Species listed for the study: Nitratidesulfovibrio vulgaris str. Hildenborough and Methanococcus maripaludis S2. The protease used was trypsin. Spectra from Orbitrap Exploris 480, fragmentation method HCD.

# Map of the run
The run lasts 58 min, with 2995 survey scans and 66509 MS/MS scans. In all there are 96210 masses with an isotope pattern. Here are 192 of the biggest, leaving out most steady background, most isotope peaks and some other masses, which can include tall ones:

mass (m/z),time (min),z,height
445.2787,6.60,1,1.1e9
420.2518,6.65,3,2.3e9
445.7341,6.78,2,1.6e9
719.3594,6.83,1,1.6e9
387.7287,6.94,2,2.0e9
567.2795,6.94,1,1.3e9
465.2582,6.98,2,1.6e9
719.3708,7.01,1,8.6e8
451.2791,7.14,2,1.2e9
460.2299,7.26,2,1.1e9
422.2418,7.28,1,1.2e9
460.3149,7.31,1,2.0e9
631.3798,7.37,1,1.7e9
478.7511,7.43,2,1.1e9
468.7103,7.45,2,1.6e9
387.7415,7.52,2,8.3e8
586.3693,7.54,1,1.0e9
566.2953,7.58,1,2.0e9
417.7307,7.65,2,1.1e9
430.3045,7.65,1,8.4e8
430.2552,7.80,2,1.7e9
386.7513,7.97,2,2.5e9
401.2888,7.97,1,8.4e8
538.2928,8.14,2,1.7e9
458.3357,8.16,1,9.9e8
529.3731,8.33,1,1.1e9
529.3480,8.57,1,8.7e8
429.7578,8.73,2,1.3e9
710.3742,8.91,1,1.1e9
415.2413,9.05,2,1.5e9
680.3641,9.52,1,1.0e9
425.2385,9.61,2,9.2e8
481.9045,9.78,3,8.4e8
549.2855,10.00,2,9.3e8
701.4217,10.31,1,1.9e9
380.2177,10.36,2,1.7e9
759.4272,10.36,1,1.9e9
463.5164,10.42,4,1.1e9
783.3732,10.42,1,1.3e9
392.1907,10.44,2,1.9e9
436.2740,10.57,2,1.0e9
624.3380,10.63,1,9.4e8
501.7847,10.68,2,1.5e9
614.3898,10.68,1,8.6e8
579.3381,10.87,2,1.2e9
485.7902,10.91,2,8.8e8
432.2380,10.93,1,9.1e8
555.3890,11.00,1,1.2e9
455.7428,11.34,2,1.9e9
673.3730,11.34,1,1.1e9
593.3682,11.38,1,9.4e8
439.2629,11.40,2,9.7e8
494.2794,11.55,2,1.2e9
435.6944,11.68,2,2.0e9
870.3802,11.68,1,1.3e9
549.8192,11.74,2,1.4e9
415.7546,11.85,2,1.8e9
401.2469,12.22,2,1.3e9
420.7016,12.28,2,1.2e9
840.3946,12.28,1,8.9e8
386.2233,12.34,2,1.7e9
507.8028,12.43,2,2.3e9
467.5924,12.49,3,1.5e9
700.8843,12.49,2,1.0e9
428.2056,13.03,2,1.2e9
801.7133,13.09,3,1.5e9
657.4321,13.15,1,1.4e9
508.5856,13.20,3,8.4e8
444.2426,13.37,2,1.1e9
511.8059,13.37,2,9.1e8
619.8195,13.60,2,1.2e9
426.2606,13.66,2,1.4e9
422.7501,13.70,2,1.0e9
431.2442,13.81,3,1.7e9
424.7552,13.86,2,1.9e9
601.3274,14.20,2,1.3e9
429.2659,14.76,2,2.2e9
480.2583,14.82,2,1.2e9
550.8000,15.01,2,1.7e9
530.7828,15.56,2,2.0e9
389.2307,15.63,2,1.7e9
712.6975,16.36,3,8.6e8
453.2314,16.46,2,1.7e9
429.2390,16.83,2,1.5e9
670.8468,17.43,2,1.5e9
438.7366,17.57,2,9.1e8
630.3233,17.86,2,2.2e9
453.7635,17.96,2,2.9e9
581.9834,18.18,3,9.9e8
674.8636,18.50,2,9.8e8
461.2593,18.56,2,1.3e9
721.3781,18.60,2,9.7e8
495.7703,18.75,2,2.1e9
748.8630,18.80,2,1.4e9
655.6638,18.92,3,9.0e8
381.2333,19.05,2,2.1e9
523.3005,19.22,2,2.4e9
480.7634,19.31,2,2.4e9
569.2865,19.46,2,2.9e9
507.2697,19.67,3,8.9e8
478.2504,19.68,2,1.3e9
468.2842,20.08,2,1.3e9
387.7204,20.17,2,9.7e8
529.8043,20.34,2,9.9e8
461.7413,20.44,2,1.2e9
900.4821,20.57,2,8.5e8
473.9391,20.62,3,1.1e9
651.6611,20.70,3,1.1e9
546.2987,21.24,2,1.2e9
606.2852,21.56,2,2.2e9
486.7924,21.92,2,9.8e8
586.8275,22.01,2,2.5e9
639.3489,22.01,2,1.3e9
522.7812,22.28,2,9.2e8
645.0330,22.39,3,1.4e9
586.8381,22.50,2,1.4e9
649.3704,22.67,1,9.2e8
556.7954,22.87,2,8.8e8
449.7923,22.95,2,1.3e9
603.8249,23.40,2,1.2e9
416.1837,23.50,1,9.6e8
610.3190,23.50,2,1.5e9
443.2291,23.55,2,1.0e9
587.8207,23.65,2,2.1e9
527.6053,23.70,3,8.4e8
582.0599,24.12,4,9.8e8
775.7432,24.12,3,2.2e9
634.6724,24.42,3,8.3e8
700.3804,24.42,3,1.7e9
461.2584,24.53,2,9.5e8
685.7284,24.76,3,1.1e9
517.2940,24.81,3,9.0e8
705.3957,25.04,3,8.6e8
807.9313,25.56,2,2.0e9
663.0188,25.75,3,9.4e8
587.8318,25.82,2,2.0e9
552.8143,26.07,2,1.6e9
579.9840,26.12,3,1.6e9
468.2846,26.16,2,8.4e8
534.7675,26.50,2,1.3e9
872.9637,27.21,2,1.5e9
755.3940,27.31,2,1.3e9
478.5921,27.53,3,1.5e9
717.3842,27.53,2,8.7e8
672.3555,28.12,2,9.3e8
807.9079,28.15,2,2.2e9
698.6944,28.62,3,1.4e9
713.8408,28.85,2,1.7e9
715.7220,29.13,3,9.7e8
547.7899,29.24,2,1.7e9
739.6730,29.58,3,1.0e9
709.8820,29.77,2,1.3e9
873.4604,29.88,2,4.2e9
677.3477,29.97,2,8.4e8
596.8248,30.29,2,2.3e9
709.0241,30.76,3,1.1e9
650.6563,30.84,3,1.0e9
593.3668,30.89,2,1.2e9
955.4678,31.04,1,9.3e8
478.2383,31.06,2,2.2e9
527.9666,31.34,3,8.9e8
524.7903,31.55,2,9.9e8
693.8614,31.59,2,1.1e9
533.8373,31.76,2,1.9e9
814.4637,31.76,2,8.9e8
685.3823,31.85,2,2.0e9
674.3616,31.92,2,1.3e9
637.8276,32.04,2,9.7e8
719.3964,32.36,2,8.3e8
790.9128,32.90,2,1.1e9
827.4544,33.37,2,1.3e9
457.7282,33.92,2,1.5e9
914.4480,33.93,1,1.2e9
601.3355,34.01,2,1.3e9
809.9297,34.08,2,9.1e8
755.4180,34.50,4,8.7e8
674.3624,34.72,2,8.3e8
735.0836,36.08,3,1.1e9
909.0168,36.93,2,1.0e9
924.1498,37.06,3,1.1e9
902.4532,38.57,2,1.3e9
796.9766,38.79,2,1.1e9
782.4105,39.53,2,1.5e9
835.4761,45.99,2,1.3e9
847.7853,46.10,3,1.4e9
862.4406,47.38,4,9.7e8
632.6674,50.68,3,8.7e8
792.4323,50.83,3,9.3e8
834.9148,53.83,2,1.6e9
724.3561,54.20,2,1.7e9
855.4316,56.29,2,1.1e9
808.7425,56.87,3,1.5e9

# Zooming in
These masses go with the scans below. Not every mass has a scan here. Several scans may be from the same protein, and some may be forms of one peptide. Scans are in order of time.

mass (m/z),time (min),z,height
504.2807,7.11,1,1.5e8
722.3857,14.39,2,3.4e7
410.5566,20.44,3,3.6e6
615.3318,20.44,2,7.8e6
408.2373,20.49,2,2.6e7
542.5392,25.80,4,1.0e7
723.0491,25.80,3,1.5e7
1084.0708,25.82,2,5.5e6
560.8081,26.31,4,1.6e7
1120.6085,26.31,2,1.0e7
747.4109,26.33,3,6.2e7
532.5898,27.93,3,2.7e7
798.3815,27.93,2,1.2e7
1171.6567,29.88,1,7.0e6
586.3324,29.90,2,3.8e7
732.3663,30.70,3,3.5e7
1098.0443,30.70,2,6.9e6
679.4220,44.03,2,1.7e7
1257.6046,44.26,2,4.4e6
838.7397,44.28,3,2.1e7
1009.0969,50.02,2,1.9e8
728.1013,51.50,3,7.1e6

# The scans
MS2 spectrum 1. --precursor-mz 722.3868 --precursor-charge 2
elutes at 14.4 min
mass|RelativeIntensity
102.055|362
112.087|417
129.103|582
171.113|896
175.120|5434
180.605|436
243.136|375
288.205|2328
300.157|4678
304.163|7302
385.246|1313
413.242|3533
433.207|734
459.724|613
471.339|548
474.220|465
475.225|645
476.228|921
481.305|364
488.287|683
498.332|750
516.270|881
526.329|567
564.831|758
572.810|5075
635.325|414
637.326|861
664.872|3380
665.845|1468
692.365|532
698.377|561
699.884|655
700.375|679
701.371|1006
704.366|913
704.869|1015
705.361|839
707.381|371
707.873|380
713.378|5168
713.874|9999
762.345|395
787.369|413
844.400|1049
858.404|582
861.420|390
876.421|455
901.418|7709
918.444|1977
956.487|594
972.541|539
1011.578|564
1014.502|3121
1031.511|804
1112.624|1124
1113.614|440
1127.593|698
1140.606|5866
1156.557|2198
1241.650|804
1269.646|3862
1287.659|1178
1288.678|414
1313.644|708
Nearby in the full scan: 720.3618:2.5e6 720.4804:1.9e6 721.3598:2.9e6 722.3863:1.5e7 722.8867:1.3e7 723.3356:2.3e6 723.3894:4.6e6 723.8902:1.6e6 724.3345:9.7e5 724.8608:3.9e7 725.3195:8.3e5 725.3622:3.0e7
Annotated peaks: 175.120 is y1, 304.163 is y2, 433.207 is y3, 861.420 is y7, 918.444 is y8, 459.724 is y8^2+, 516.270 is y9^2+, 572.810 is y10^2+, 637.326 is y11^2+, 665.845 is y12^2+, 171.113 is b2, 300.157 is b3, 413.242 is b4, 526.329 is b5, 1140.606 is b11, 1269.646 is b12, 635.325 is b12^2+, 787.369 is y6-NH3, 844.400 is y7-NH3, 901.418 is y8-NH3, 1014.502 is y9-NH3, 1127.593 is y10-NH3, 1313.644 is y12-NH3, 385.246 is a4, 498.332 is a5, 1241.650 is a12, 713.378 is parent-H2O^2+, 713.874 is parent-NH3^2+, 243.136 is int(EL), 102.055 is imm E, 112.087 is imm R-NH3
Proposed sequence: IGELIGGSQREER, very high

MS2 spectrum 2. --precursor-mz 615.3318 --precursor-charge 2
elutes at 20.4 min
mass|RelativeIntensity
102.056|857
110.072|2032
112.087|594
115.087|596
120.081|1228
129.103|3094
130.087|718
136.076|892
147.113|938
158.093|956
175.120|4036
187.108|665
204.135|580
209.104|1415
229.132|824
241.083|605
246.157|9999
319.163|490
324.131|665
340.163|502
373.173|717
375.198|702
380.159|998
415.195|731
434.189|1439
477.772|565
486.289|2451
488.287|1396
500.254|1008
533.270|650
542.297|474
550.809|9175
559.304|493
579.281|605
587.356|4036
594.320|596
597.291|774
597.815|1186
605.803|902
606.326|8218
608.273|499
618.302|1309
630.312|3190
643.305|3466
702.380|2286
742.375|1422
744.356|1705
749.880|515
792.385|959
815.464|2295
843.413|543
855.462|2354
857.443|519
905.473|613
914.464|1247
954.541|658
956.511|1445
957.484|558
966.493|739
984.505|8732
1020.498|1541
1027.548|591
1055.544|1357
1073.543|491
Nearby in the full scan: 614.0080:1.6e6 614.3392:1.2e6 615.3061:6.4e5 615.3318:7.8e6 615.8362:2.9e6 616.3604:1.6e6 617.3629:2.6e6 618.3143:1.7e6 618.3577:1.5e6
Annotated peaks: 175.120 is y1, 246.157 is y2, 375.198 is y3, 488.287 is y4, 587.356 is y5, 702.380 is y6, 815.464 is y7, 486.289 is y8^2+, 550.809 is y9^2+, 415.195 is b3, 643.305 is b5, 742.375 is b6, 855.462 is b7, 984.505 is b8, 1055.544 is b9, 158.093 is y1-NH3, 229.132 is y2-NH3, 954.541 is y8-NH3, 477.772 is y8-NH3^2+, 542.297 is y9-NH3^2+, 241.083 is b2-H2O, 966.493 is b8-H2O, 102.056 is a1, 956.511 is a8, 1027.548 is a9, 606.326 is parent-H2O^2+, 112.087 is imm R-NH3
Proposed sequence: EERLDVLEAR, very high

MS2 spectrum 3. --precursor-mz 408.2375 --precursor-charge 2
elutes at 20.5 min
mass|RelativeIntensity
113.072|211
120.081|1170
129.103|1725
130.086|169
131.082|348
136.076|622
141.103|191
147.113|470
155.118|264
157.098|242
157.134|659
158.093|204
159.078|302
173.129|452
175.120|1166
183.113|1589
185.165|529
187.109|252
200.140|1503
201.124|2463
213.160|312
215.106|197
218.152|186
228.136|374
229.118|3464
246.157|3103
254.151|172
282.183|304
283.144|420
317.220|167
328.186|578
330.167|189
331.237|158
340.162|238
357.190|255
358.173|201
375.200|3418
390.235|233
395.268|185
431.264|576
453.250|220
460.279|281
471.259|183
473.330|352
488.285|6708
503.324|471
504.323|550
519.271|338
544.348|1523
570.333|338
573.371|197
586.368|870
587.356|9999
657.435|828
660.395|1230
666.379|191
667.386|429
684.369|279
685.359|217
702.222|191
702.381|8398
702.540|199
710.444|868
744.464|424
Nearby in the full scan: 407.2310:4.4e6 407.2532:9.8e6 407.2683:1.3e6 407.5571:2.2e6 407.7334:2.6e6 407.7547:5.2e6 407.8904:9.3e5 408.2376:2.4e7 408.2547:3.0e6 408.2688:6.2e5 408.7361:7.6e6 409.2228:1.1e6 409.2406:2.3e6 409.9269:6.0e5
Compared with scan 2, the neutral mass is about 414.19 Da lighter. Shared peaks include that scan's y1, y2, y3, y4, y5 and y6. Moved by the same mass: that scan's b5 to 229.118 (b2 here), b6 to 328.186 (b3 here).
Annotated peaks: 175.120 is y1, 246.157 is y2, 375.200 is y3, 488.285 is y4, 587.356 is y5, 702.381 is y6, 229.118 is b2, 328.186 is b3, 158.093 is y1-NH3, 357.190 is y3-H2O, 358.173 is y3-NH3, 471.259 is y4-NH3, 684.369 is y6-H2O, 685.359 is y6-NH3, 201.124 is a2, 185.165 is int(VL-CO), 187.109 is int(DV-CO), 213.160 is int(VL), 215.106 is int(DV)
Proposed sequence: LDVLEAR, very high

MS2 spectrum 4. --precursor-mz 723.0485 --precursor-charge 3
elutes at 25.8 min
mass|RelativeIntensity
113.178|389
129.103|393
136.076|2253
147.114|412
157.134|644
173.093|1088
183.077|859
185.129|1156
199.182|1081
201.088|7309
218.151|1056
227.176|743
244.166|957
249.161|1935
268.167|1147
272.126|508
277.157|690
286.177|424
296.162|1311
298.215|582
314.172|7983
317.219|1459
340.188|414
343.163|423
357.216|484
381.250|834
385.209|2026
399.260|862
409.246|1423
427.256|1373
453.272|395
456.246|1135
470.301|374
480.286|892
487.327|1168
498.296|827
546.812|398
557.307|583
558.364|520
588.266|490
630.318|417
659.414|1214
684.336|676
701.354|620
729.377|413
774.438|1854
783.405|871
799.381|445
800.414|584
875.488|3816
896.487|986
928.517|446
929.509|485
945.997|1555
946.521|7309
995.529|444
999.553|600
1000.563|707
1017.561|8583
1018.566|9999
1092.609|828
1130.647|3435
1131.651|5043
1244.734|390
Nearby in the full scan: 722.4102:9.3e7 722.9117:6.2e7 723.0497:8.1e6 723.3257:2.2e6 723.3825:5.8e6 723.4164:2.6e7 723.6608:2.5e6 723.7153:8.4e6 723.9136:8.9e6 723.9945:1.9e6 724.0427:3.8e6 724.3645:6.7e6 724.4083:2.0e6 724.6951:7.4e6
Annotated peaks: 147.114 is y1, 244.166 is y2, 684.336 is y5, 783.405 is y6, 896.487 is y7, 1092.609 is y9, 546.812 is y9^2+, 945.997 is y16^2+, 277.157 is b2, 129.103 is y1-H2O, 588.266 is b5-H2O, 249.161 is a2, 136.076 is imm Y
Proposed sequence: YLAEEHFGKPVIVYNYPK, high
Probable co-eluting peptide: EAIIAATDTAGIVAK, 2+, precursor 722.41. Ions: 201.088 is b2, 218.151 is y2, 314.172 is b3, 317.219 is y3, 427.256 is b4, 487.327 is y5, 498.296 is b5, 558.364 is y6, 659.414 is y7, 774.438 is y8, 875.488 is y9, 946.521 is y10, 1017.561 is y11, 1130.647 is y12

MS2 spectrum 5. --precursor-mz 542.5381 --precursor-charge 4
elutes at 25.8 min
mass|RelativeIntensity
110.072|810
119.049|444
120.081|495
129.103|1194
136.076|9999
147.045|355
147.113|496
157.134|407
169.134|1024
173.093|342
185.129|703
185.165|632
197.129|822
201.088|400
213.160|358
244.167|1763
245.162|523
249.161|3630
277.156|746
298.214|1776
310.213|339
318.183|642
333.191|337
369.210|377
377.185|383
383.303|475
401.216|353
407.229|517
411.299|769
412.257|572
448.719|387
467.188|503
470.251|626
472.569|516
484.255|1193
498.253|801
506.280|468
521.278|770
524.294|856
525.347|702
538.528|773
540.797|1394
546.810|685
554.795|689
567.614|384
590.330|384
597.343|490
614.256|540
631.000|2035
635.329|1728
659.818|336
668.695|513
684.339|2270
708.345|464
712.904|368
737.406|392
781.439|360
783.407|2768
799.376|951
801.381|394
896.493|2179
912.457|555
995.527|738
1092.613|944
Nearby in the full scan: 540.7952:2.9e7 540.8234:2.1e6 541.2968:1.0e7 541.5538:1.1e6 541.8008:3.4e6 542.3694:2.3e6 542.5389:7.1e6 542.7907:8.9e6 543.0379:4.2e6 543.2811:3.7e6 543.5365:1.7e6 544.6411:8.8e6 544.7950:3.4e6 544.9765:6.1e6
The same neutral mass as scan 4, in a different charge state and at about the same time. The peaks in common include that scan's b2, y1, y2, y5, y6, y7, y9 and y9^2+.
Annotated peaks: 147.113 is y1, 244.167 is y2, 407.229 is y3, 521.278 is y4, 684.339 is y5, 783.407 is y6, 896.493 is y7, 1092.613 is y9, 546.810 is y9^2+, 712.904 is y12^2+, 781.439 is y13^2+, 631.000 is y16^3+, 668.695 is y17^3+, 277.156 is b2, 129.103 is y1-H2O, 249.161 is a2, 157.134 is int(LA-CO), 169.134 is int(PV-CO), 173.093 is int(AE-CO), 185.129 is int(LA), 185.165 is int(VI-CO), 197.129 is int(PV), 201.088 is int(AE), 213.160 is int(VI), 310.213 is int(PVI), 333.191 is int(FGK), 377.185 is int(VYN), 467.188 is int(AEEH), 470.251 is int(HFGK), 110.072 is imm H, 120.081 is imm F, 136.076 is imm Y
Proposed sequence: YLAEEHFGKPVIVYNYPK, very high

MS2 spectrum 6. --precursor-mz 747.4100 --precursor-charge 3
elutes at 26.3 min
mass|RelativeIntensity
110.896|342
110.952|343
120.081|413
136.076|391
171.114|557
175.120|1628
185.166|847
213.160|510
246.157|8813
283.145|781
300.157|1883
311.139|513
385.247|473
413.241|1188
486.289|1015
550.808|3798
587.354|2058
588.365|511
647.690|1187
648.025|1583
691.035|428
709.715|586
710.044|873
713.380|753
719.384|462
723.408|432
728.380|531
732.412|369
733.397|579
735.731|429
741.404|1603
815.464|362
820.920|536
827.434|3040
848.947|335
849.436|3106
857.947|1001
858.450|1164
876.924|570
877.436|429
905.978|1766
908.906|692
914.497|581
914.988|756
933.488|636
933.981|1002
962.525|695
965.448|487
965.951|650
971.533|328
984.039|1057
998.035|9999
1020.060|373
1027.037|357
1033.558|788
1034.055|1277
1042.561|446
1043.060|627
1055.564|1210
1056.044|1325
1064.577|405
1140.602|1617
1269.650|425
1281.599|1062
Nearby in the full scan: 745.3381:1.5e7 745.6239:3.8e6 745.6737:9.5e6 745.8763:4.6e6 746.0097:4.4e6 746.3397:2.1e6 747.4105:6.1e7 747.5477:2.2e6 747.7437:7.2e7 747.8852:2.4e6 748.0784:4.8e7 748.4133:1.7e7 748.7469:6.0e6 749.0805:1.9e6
Against scan 1, the neutral mass is about 796.45 Da heavier. Recurring here: that scan's b2, b3, b4, b11, b12 and y1. Moved by the same mass, divided by the ion's charge: scan 1's b12^2+ to 1033.558 (b19^2+ here), y8^2+ to 857.947 (y15^2+ here), y9^2+ to 914.497 (y16^2+ here).
Annotated peaks: 175.120 is y1, 246.157 is y2, 587.354 is y5, 815.464 is y7, 486.289 is y8^2+, 550.808 is y9^2+, 857.947 is y15^2+, 914.497 is y16^2+, 647.690 is y17^3+, 709.715 is y19^3+, 171.114 is b2, 300.157 is b3, 413.241 is b4, 1140.602 is b11, 1269.650 is b12, 713.380 is b13^2+, 827.434 is b15^2+, 998.035 is b18^2+, 1033.558 is b19^2+, 820.920 is y14-NH3^2+, 848.947 is y15-H2O^2+, 849.436 is y15-NH3^2+, 905.978 is y16-NH3^2+, 962.525 is y17-NH3^2+, 1027.037 is y18-NH3^2+, 385.247 is a4, 741.404 is parent-H2O^3+, 185.166 is int(VL-CO), 213.160 is int(VL), 648.025 is y17^3+ isotope, 710.044 is y19^3+ isotope, 858.450 is y15^2+ isotope, 1034.055 is b19^2+ isotope
Proposed sequence: IGELIGGSQREERLDVLEAR, very high

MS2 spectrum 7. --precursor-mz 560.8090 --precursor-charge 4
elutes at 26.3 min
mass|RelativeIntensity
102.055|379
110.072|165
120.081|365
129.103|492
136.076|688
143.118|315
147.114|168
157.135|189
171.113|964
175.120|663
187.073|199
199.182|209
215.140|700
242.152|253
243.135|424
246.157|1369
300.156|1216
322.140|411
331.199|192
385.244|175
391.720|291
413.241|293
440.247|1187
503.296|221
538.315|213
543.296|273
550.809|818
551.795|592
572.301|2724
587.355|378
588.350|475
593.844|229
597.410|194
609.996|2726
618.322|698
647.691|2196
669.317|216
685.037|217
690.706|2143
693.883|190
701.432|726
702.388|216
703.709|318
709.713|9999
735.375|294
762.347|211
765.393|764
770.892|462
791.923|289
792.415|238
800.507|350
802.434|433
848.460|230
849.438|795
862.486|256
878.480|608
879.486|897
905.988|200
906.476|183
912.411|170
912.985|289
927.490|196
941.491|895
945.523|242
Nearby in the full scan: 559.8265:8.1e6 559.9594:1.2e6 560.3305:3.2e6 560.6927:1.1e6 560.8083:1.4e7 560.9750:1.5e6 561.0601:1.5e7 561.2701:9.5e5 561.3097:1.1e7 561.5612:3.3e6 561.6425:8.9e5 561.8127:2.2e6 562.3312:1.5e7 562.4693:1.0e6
The same neutral mass as scan 6, at another charge and at about the same time. Recurring here: that scan's b3, b4, y1, y2, y5, y9^2+, y17^3+ and y19^3+.
Annotated peaks: 175.120 is y1, 246.157 is y2, 587.355 is y5, 702.388 is y6, 550.809 is y9^2+, 572.301 is y15^3+, 609.996 is y16^3+, 647.691 is y17^3+, 690.706 is y18^3+, 709.713 is y19^3+, 171.113 is b2, 300.156 is b3, 413.241 is b4, 791.923 is y13-H2O^2+, 792.415 is y13-NH3^2+, 849.438 is y15-NH3^2+, 143.118 is a2, 385.244 is a4, 187.073 is int(GE), 215.140 is int(EL-CO), 243.135 is int(EL), 102.055 is imm E
Proposed sequence: IGELIGGSQREERLDVLEAR, very high
Probable co-eluting peptide: TGYVLTLQAR, 2+, precursor 561.32. Ions: 322.140 is b3, 588.350 is y5, 701.432 is y6, 800.507 is y7

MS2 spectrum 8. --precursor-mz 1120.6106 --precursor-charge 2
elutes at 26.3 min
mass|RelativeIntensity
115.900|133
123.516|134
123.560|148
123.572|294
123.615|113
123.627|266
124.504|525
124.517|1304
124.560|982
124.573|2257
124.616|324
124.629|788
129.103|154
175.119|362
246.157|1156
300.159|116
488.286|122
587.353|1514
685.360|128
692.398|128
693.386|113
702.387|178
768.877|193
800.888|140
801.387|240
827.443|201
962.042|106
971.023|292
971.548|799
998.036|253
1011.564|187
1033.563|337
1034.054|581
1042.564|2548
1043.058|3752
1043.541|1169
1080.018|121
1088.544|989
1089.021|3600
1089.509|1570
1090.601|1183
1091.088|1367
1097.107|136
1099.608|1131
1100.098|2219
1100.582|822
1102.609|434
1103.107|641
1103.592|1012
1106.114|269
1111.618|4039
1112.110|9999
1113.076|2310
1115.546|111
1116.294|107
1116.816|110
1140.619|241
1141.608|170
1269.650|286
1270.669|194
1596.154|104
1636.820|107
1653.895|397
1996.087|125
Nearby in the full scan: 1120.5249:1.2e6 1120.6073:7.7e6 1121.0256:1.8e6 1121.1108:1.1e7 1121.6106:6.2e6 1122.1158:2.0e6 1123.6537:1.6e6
The same neutral mass as scan 7, in a different charge state and at about the same time. Recurring here: scan 7's b3, y1, y2, y5 and y6.
Annotated peaks: 175.119 is y1, 246.157 is y2, 488.286 is y4, 587.353 is y5, 702.387 is y6, 971.548 is y8, 693.386 is y11^2+, 971.023 is y17^2+, 300.159 is b3, 1011.564 is b10, 1140.619 is b11, 1269.650 is b12, 1653.895 is b15, 827.443 is b15^2+, 998.036 is b18^2+, 1033.563 is b19^2+, 685.360 is y6-NH3, 962.042 is y17-H2O^2+, 1636.820 is b15-NH3, 1111.618 is parent-H2O^2+, 1112.110 is parent-NH3^2+
Proposed sequence: IGELIGGSQREERLDVLEAR, very high

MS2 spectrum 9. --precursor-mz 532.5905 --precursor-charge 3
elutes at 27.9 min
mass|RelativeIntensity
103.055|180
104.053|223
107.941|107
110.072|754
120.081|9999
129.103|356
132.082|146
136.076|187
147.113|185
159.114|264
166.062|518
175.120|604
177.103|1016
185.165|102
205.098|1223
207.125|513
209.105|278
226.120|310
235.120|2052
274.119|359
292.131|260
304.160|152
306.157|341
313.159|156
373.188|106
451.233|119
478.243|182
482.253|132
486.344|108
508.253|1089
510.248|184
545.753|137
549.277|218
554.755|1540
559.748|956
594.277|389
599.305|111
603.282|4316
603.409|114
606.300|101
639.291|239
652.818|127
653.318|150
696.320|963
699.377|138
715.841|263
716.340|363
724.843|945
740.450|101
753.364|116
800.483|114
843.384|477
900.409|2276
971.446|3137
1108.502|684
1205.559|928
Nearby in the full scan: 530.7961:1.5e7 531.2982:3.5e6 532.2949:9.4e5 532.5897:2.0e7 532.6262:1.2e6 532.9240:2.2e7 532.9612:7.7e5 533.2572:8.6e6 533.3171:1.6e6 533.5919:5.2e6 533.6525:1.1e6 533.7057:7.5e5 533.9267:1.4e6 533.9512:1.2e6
Annotated peaks: 175.120 is y1, 304.160 is y2, 451.233 is y3, 226.120 is y3^2+, 508.253 is y4, 639.291 is y5, 696.320 is y6, 843.384 is y7, 900.409 is y8, 971.446 is y9, 1108.502 is y10, 554.755 is y10^2+, 1205.559 is y11, 603.282 is y11^2+, 652.818 is y12^2+, 724.843 is y14^2+, 205.098 is b2, 292.131 is b3, 313.159 is b6^2+, 753.364 is b8, 545.753 is y10-H2O^2+, 594.277 is y11-H2O^2+, 715.841 is y14-H2O^2+, 274.119 is b3-H2O, 373.188 is b4-H2O, 177.103 is a2, 207.125 is int(PH-CO), 209.105 is int(HA), 235.120 is int(PH), 306.157 is int(PHA), 510.248 is int(PHAGF), 104.053 is imm M, 110.072 is imm H, 120.081 is imm F, 653.318 is y12^2+ isotope, 716.340 is y14-H2O^2+ isotope
Proposed sequence: FGSVPHAGFGMGFER, very high

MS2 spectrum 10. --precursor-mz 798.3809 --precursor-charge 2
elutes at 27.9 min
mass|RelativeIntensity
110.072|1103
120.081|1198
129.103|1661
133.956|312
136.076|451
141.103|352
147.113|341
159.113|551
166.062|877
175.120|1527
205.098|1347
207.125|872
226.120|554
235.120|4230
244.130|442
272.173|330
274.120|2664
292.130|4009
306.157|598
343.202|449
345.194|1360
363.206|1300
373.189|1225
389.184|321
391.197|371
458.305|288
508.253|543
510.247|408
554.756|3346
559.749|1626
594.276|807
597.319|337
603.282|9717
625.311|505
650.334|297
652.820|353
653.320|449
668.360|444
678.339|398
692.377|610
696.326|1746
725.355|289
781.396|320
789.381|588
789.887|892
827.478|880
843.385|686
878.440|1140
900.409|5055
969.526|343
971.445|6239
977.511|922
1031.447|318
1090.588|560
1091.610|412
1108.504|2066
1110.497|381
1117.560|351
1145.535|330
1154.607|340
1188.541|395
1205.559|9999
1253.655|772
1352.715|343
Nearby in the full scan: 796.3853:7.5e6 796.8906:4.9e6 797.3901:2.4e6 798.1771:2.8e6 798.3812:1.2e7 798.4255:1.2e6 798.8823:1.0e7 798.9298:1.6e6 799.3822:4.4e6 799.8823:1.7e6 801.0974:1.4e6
Same neutral mass as scan 9, at another charge and at about the same time. Shared peaks include scan 9's y7, y8, y9, y10, y10^2+, y11, y11^2+ and y12^2+.
Annotated peaks: 175.120 is y1, 508.253 is y4, 843.385 is y7, 900.409 is y8, 971.445 is y9, 1108.504 is y10, 554.756 is y10^2+, 1205.559 is y11, 603.282 is y11^2+, 652.820 is y12^2+, 205.098 is b2, 292.130 is b3, 391.197 is b4, 625.311 is b6, 1145.535 is b12, 1188.541 is y11-NH3, 594.276 is y11-H2O^2+, 274.120 is b3-H2O, 373.189 is b4-H2O, 678.339 is b7-H2O, 363.206 is a4, 597.319 is a6, 789.381 is parent-H2O^2+, 207.125 is int(PH-CO), 226.120 is int(GSV-H2O), 235.120 is int(PH), 244.130 is int(GSV), 306.157 is int(PHA), 510.247 is int(PHAGF), 110.072 is imm H, 120.081 is imm F, 653.320 is y12^2+ isotope, 789.887 is parent-H2O^2+ isotope
Proposed sequence: FGSVPHAGFGMGFER, very high

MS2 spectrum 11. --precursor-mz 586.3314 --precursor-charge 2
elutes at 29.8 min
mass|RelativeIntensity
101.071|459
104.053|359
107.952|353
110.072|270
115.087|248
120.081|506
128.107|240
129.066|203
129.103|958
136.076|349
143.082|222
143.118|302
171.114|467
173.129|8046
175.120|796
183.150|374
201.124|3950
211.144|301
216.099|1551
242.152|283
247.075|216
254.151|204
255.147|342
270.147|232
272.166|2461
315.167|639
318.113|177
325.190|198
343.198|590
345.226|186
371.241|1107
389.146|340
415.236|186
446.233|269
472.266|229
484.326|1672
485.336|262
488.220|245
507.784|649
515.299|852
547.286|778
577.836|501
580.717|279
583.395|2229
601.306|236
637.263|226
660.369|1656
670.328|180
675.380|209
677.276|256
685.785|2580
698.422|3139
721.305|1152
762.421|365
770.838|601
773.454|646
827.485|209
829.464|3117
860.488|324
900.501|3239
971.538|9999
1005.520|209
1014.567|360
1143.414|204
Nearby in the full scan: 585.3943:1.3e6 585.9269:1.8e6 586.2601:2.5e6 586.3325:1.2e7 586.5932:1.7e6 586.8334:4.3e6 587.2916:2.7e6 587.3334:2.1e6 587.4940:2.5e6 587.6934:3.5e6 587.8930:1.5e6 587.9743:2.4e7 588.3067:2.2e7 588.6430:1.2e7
Annotated peaks: 175.120 is y1, 371.241 is y3, 484.326 is y4, 583.395 is y5, 698.422 is y6, 829.464 is y7, 415.236 is y7^2+, 971.538 is y9, 201.124 is b2, 343.198 is b4, 255.147 is y2-NH3, 254.151 is b3-H2O, 325.190 is b4-H2O, 670.328 is b7-H2O, 173.129 is a2, 115.087 is int(AA-CO), 143.082 is int(AA), 143.118 is int(VA-CO), 171.114 is int(VA), 242.152 is int(VAA), 247.075 is int(MD), 318.113 is int(AMD), 104.053 is imm M
Proposed sequence: TVAAMDVLVPR, very high

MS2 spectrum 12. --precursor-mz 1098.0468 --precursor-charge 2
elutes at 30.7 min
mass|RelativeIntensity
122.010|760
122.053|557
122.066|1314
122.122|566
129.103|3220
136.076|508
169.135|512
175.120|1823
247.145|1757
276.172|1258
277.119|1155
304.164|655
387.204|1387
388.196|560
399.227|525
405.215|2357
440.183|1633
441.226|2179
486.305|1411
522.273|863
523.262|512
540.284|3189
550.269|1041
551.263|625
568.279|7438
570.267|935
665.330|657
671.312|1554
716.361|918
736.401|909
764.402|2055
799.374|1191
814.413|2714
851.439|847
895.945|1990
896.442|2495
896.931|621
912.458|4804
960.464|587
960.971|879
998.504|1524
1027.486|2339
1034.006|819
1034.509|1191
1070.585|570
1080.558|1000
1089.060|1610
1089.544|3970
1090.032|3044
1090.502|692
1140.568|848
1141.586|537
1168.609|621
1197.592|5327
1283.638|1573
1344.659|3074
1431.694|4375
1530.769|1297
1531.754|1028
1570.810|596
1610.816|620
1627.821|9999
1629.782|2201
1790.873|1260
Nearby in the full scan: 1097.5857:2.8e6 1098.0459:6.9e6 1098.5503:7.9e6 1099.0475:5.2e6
Annotated peaks: 175.120 is y1, 304.164 is y2, 441.226 is y3, 570.267 is y4, 671.312 is y5, 799.374 is y6, 912.458 is y7, 1027.486 is y8, 1140.568 is y9, 1197.592 is y10, 1344.659 is y11, 1431.694 is y12, 1530.769 is y13, 1627.821 is y14, 814.413 is y14^2+, 1790.873 is y15, 895.945 is y15^2+, 960.464 is y16^2+, 1034.006 is y17^2+, 276.172 is b2, 405.215 is b3, 568.279 is b4, 665.330 is b5, 764.402 is b6, 851.439 is b7, 998.504 is b8, 1168.609 is b10, 1283.638 is b11, 387.204 is b3-H2O, 550.269 is b4-H2O, 540.284 is a4, 1089.544 is parent-NH3^2+, 277.119 is int(FE), 399.227 is int(GLDL), 440.183 is int(FEY), 136.076 is imm Y, 896.442 is y15^2+ isotope, 960.971 is y16^2+ isotope, 1034.509 is y17^2+ isotope
Proposed sequence: KFEYPVSFGLDLQTEHER, very high

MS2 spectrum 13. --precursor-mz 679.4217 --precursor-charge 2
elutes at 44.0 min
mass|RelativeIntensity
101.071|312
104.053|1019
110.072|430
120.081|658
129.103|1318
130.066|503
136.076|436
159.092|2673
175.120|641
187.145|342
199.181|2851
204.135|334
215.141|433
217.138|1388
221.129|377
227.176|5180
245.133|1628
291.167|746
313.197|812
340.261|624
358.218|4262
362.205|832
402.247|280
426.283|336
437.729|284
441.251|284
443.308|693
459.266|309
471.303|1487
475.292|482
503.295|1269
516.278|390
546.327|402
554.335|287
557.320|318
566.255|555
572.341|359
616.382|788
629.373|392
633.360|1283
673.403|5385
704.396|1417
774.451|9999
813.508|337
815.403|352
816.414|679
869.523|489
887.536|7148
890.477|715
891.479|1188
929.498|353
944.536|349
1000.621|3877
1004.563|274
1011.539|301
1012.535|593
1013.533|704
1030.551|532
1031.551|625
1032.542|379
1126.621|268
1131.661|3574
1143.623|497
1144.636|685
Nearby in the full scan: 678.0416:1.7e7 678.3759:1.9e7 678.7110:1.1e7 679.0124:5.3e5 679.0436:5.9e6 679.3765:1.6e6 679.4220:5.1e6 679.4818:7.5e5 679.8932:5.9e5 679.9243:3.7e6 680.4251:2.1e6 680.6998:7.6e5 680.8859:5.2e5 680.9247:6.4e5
Annotated peaks: 175.120 is y1, 402.247 is y3, 503.295 is y4, 616.382 is y5, 673.403 is y6, 774.451 is y7, 887.536 is y8, 1000.621 is y9, 1131.661 is y10, 227.176 is b2, 358.218 is b3, 471.303 is b4, 869.523 is y8-H2O, 199.181 is a2, 443.308 is a4, 187.145 is int(LT-CO), 215.141 is int(LT), 217.138 is int(LM-CO), 245.133 is int(LM), 459.266 is int(MLLT), 104.053 is imm M
Proposed sequence: LLMLLTGITNIR, very high
Probable co-eluting peptide: KAMLQQDLTLWASAIASGK, 3+, precursor 678.04. Ions: 204.135 is y2, 291.167 is y3, 362.205 is y4, 475.292 is y5, 546.327 is y6, 633.360 is y7, 704.396 is y8, 890.477 is y9

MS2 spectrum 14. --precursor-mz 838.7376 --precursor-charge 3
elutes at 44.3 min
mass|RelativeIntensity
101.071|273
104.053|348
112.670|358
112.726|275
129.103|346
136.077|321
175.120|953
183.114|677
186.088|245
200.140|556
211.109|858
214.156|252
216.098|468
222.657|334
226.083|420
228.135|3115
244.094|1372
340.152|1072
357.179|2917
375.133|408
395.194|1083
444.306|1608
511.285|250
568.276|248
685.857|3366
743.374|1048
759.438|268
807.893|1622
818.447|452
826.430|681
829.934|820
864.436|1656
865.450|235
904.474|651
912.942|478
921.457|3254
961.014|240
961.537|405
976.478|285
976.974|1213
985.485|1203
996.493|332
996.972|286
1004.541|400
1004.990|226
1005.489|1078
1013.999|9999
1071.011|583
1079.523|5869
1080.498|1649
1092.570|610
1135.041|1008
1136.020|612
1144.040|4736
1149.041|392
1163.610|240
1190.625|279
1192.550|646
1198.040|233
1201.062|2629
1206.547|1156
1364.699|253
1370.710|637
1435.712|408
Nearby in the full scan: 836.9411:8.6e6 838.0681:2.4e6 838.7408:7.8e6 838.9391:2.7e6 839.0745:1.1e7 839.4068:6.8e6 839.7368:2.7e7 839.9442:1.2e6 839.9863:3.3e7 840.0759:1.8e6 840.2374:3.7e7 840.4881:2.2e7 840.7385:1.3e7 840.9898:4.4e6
Annotated peaks: 175.120 is y1, 444.306 is y3, 222.657 is y3^2+, 511.285 is y7^2+, 1370.710 is y9, 685.857 is y9^2+, 743.374 is y10^2+, 807.893 is y11^2+, 864.436 is y12^2+, 921.457 is y13^2+, 985.485 is y14^2+, 1013.999 is y15^2+, 1079.523 is y16^2+, 1144.040 is y17^2+, 1201.062 is y18^2+, 228.135 is b2, 357.179 is b3, 1004.541 is y7-NH3, 1190.625 is y8-NH3, 912.942 is y13-NH3^2+, 976.478 is y14-H2O^2+, 976.974 is y14-NH3^2+, 1004.990 is y15-H2O^2+, 1005.489 is y15-NH3^2+, 1071.011 is y16-NH3^2+, 1135.041 is y17-H2O^2+, 1192.550 is y18-NH3^2+, 211.109 is b2-NH3, 340.152 is b3-NH3, 200.140 is a2, 186.088 is int(GQ), 216.098 is int(NE-CO), 226.083 is int(NE-H2O), 244.094 is int(NE), 375.133 is int(NEM), 101.071 is imm Q, 104.053 is imm M, 136.077 is imm Y
Proposed sequence: INEMGQNLEDYWWYLDLRR, very high

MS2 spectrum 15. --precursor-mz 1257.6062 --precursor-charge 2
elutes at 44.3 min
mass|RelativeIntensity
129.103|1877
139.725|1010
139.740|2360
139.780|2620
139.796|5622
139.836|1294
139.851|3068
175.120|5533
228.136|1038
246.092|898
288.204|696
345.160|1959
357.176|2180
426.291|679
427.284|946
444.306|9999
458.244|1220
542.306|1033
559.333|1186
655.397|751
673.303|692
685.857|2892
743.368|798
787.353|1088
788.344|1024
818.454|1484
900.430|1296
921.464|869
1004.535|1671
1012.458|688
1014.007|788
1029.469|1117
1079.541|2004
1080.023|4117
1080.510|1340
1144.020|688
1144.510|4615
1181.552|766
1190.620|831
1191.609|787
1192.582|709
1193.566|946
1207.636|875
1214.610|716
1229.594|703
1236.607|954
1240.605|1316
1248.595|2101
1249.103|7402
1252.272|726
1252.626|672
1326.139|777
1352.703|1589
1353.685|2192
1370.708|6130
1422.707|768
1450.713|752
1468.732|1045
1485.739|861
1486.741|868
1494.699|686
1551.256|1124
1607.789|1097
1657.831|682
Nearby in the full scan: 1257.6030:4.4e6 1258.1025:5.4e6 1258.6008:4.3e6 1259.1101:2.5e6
Same neutral mass as scan 14, at another charge and at about the same time. Recurring here: scan 14's y1, y3, y9, y9^2+, y10^2+, y13^2+, y15^2+ and y17^2+.
Annotated peaks: 175.120 is y1, 444.306 is y3, 559.333 is y4, 1207.636 is y8, 1370.708 is y9, 685.857 is y9^2+, 1485.739 is y10, 743.368 is y10^2+, 921.464 is y13^2+, 1014.007 is y15^2+, 1144.020 is y17^2+, 228.136 is b2, 357.176 is b3, 673.303 is b6, 787.353 is b7, 900.430 is b8, 1029.469 is b9, 1144.510 is b10, 427.284 is y3-NH3, 542.306 is y4-NH3, 655.397 is y5-NH3, 818.454 is y6-NH3, 1004.535 is y7-NH3, 1190.620 is y8-NH3, 1352.703 is y9-H2O, 1353.685 is y9-NH3, 1468.732 is y10-NH3, 1012.458 is b9-NH3, 1248.595 is parent-H2O^2+, 1249.103 is parent-NH3^2+, 1486.741 is y10 isotope
Proposed sequence: INEMGQNLEDYWWYLDLRR, very high

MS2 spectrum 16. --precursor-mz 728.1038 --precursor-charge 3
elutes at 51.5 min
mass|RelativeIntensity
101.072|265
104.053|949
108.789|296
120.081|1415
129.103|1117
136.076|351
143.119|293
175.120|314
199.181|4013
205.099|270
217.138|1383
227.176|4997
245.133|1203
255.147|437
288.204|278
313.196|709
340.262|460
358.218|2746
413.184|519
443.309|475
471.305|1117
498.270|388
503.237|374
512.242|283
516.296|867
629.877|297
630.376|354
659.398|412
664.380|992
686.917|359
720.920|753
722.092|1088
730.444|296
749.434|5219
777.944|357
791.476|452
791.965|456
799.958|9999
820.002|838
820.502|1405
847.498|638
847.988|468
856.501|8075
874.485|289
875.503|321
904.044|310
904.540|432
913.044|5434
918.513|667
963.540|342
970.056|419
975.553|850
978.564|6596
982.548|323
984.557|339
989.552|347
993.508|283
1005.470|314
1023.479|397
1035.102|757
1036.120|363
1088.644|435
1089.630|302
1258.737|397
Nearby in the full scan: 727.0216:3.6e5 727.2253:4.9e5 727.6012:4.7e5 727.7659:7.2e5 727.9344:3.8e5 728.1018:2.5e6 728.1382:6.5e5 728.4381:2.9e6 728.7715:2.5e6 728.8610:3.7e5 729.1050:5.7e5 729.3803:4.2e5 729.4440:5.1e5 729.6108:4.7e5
Compared with scan 13, the neutral mass is about 824.46 Da heavier. The peaks in common include scan 13's b2, b3, b4 and y1.
Annotated peaks: 175.120 is y1, 516.296 is y4, 664.380 is y11^2+, 720.920 is y12^2+, 749.434 is y13^2+, 799.958 is y14^2+, 856.501 is y15^2+, 913.044 is y16^2+, 978.564 is y17^2+, 1035.102 is y18^2+, 227.176 is b2, 358.218 is b3, 471.305 is b4, 255.147 is y2-NH3, 982.548 is y8-NH3, 847.498 is y15-H2O^2+, 847.988 is y15-NH3^2+, 904.044 is y16-H2O^2+, 970.056 is y17-NH3^2+, 199.181 is a2, 443.309 is a4, 722.092 is parent-H2O^3+, 217.138 is int(LM-CO), 245.133 is int(LM), 104.053 is imm M, 120.081 is imm F, 904.540 is y16-H2O^2+ isotope
Proposed sequence: LLMLLTGITNIRDVIPFPR, very high

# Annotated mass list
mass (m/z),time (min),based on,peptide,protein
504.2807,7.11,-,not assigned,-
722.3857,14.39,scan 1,IGELIGGSQREER,asnS
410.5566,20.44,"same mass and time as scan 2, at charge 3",EERLDVLEAR,asnS
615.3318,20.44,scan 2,EERLDVLEAR,asnS
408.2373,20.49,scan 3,LDVLEAR,asnS
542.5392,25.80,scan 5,YLAEEHFGKPVIVYNYPK,asnS
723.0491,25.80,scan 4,YLAEEHFGKPVIVYNYPK,asnS
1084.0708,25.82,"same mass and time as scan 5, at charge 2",YLAEEHFGKPVIVYNYPK,asnS
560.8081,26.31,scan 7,IGELIGGSQREERLDVLEAR,asnS
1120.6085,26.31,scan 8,IGELIGGSQREERLDVLEAR,asnS
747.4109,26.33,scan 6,IGELIGGSQREERLDVLEAR,asnS
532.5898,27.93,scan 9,FGSVPHAGFGMGFER,asnS
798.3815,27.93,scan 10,FGSVPHAGFGMGFER,asnS
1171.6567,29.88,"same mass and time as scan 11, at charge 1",TVAAMDVLVPR,asnS
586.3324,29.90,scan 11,TVAAMDVLVPR,asnS
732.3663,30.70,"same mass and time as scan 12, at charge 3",KFEYPVSFGLDLQTEHER,asnS
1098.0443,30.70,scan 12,KFEYPVSFGLDLQTEHER,asnS
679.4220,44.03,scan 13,LLMLLTGITNIR,asnS
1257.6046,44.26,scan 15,INEMGQNLEDYWWYLDLRR,asnS
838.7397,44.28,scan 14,INEMGQNLEDYWWYLDLRR,asnS
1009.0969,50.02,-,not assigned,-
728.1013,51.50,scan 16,LLMLLTGITNIRDVIPFPR,asnS

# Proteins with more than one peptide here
- Scans 1, 2, 3, 4, 5, 6, 7, 8, 9, 10, 11, 12, 13, 14, 15 and 16: 11 peptides of Asparagine--tRNA ligase (asnS, Q72G53, Nitratidesulfovibrio vulgaris). These scans cover residues 321-356 and 371-454 of its 461 residues.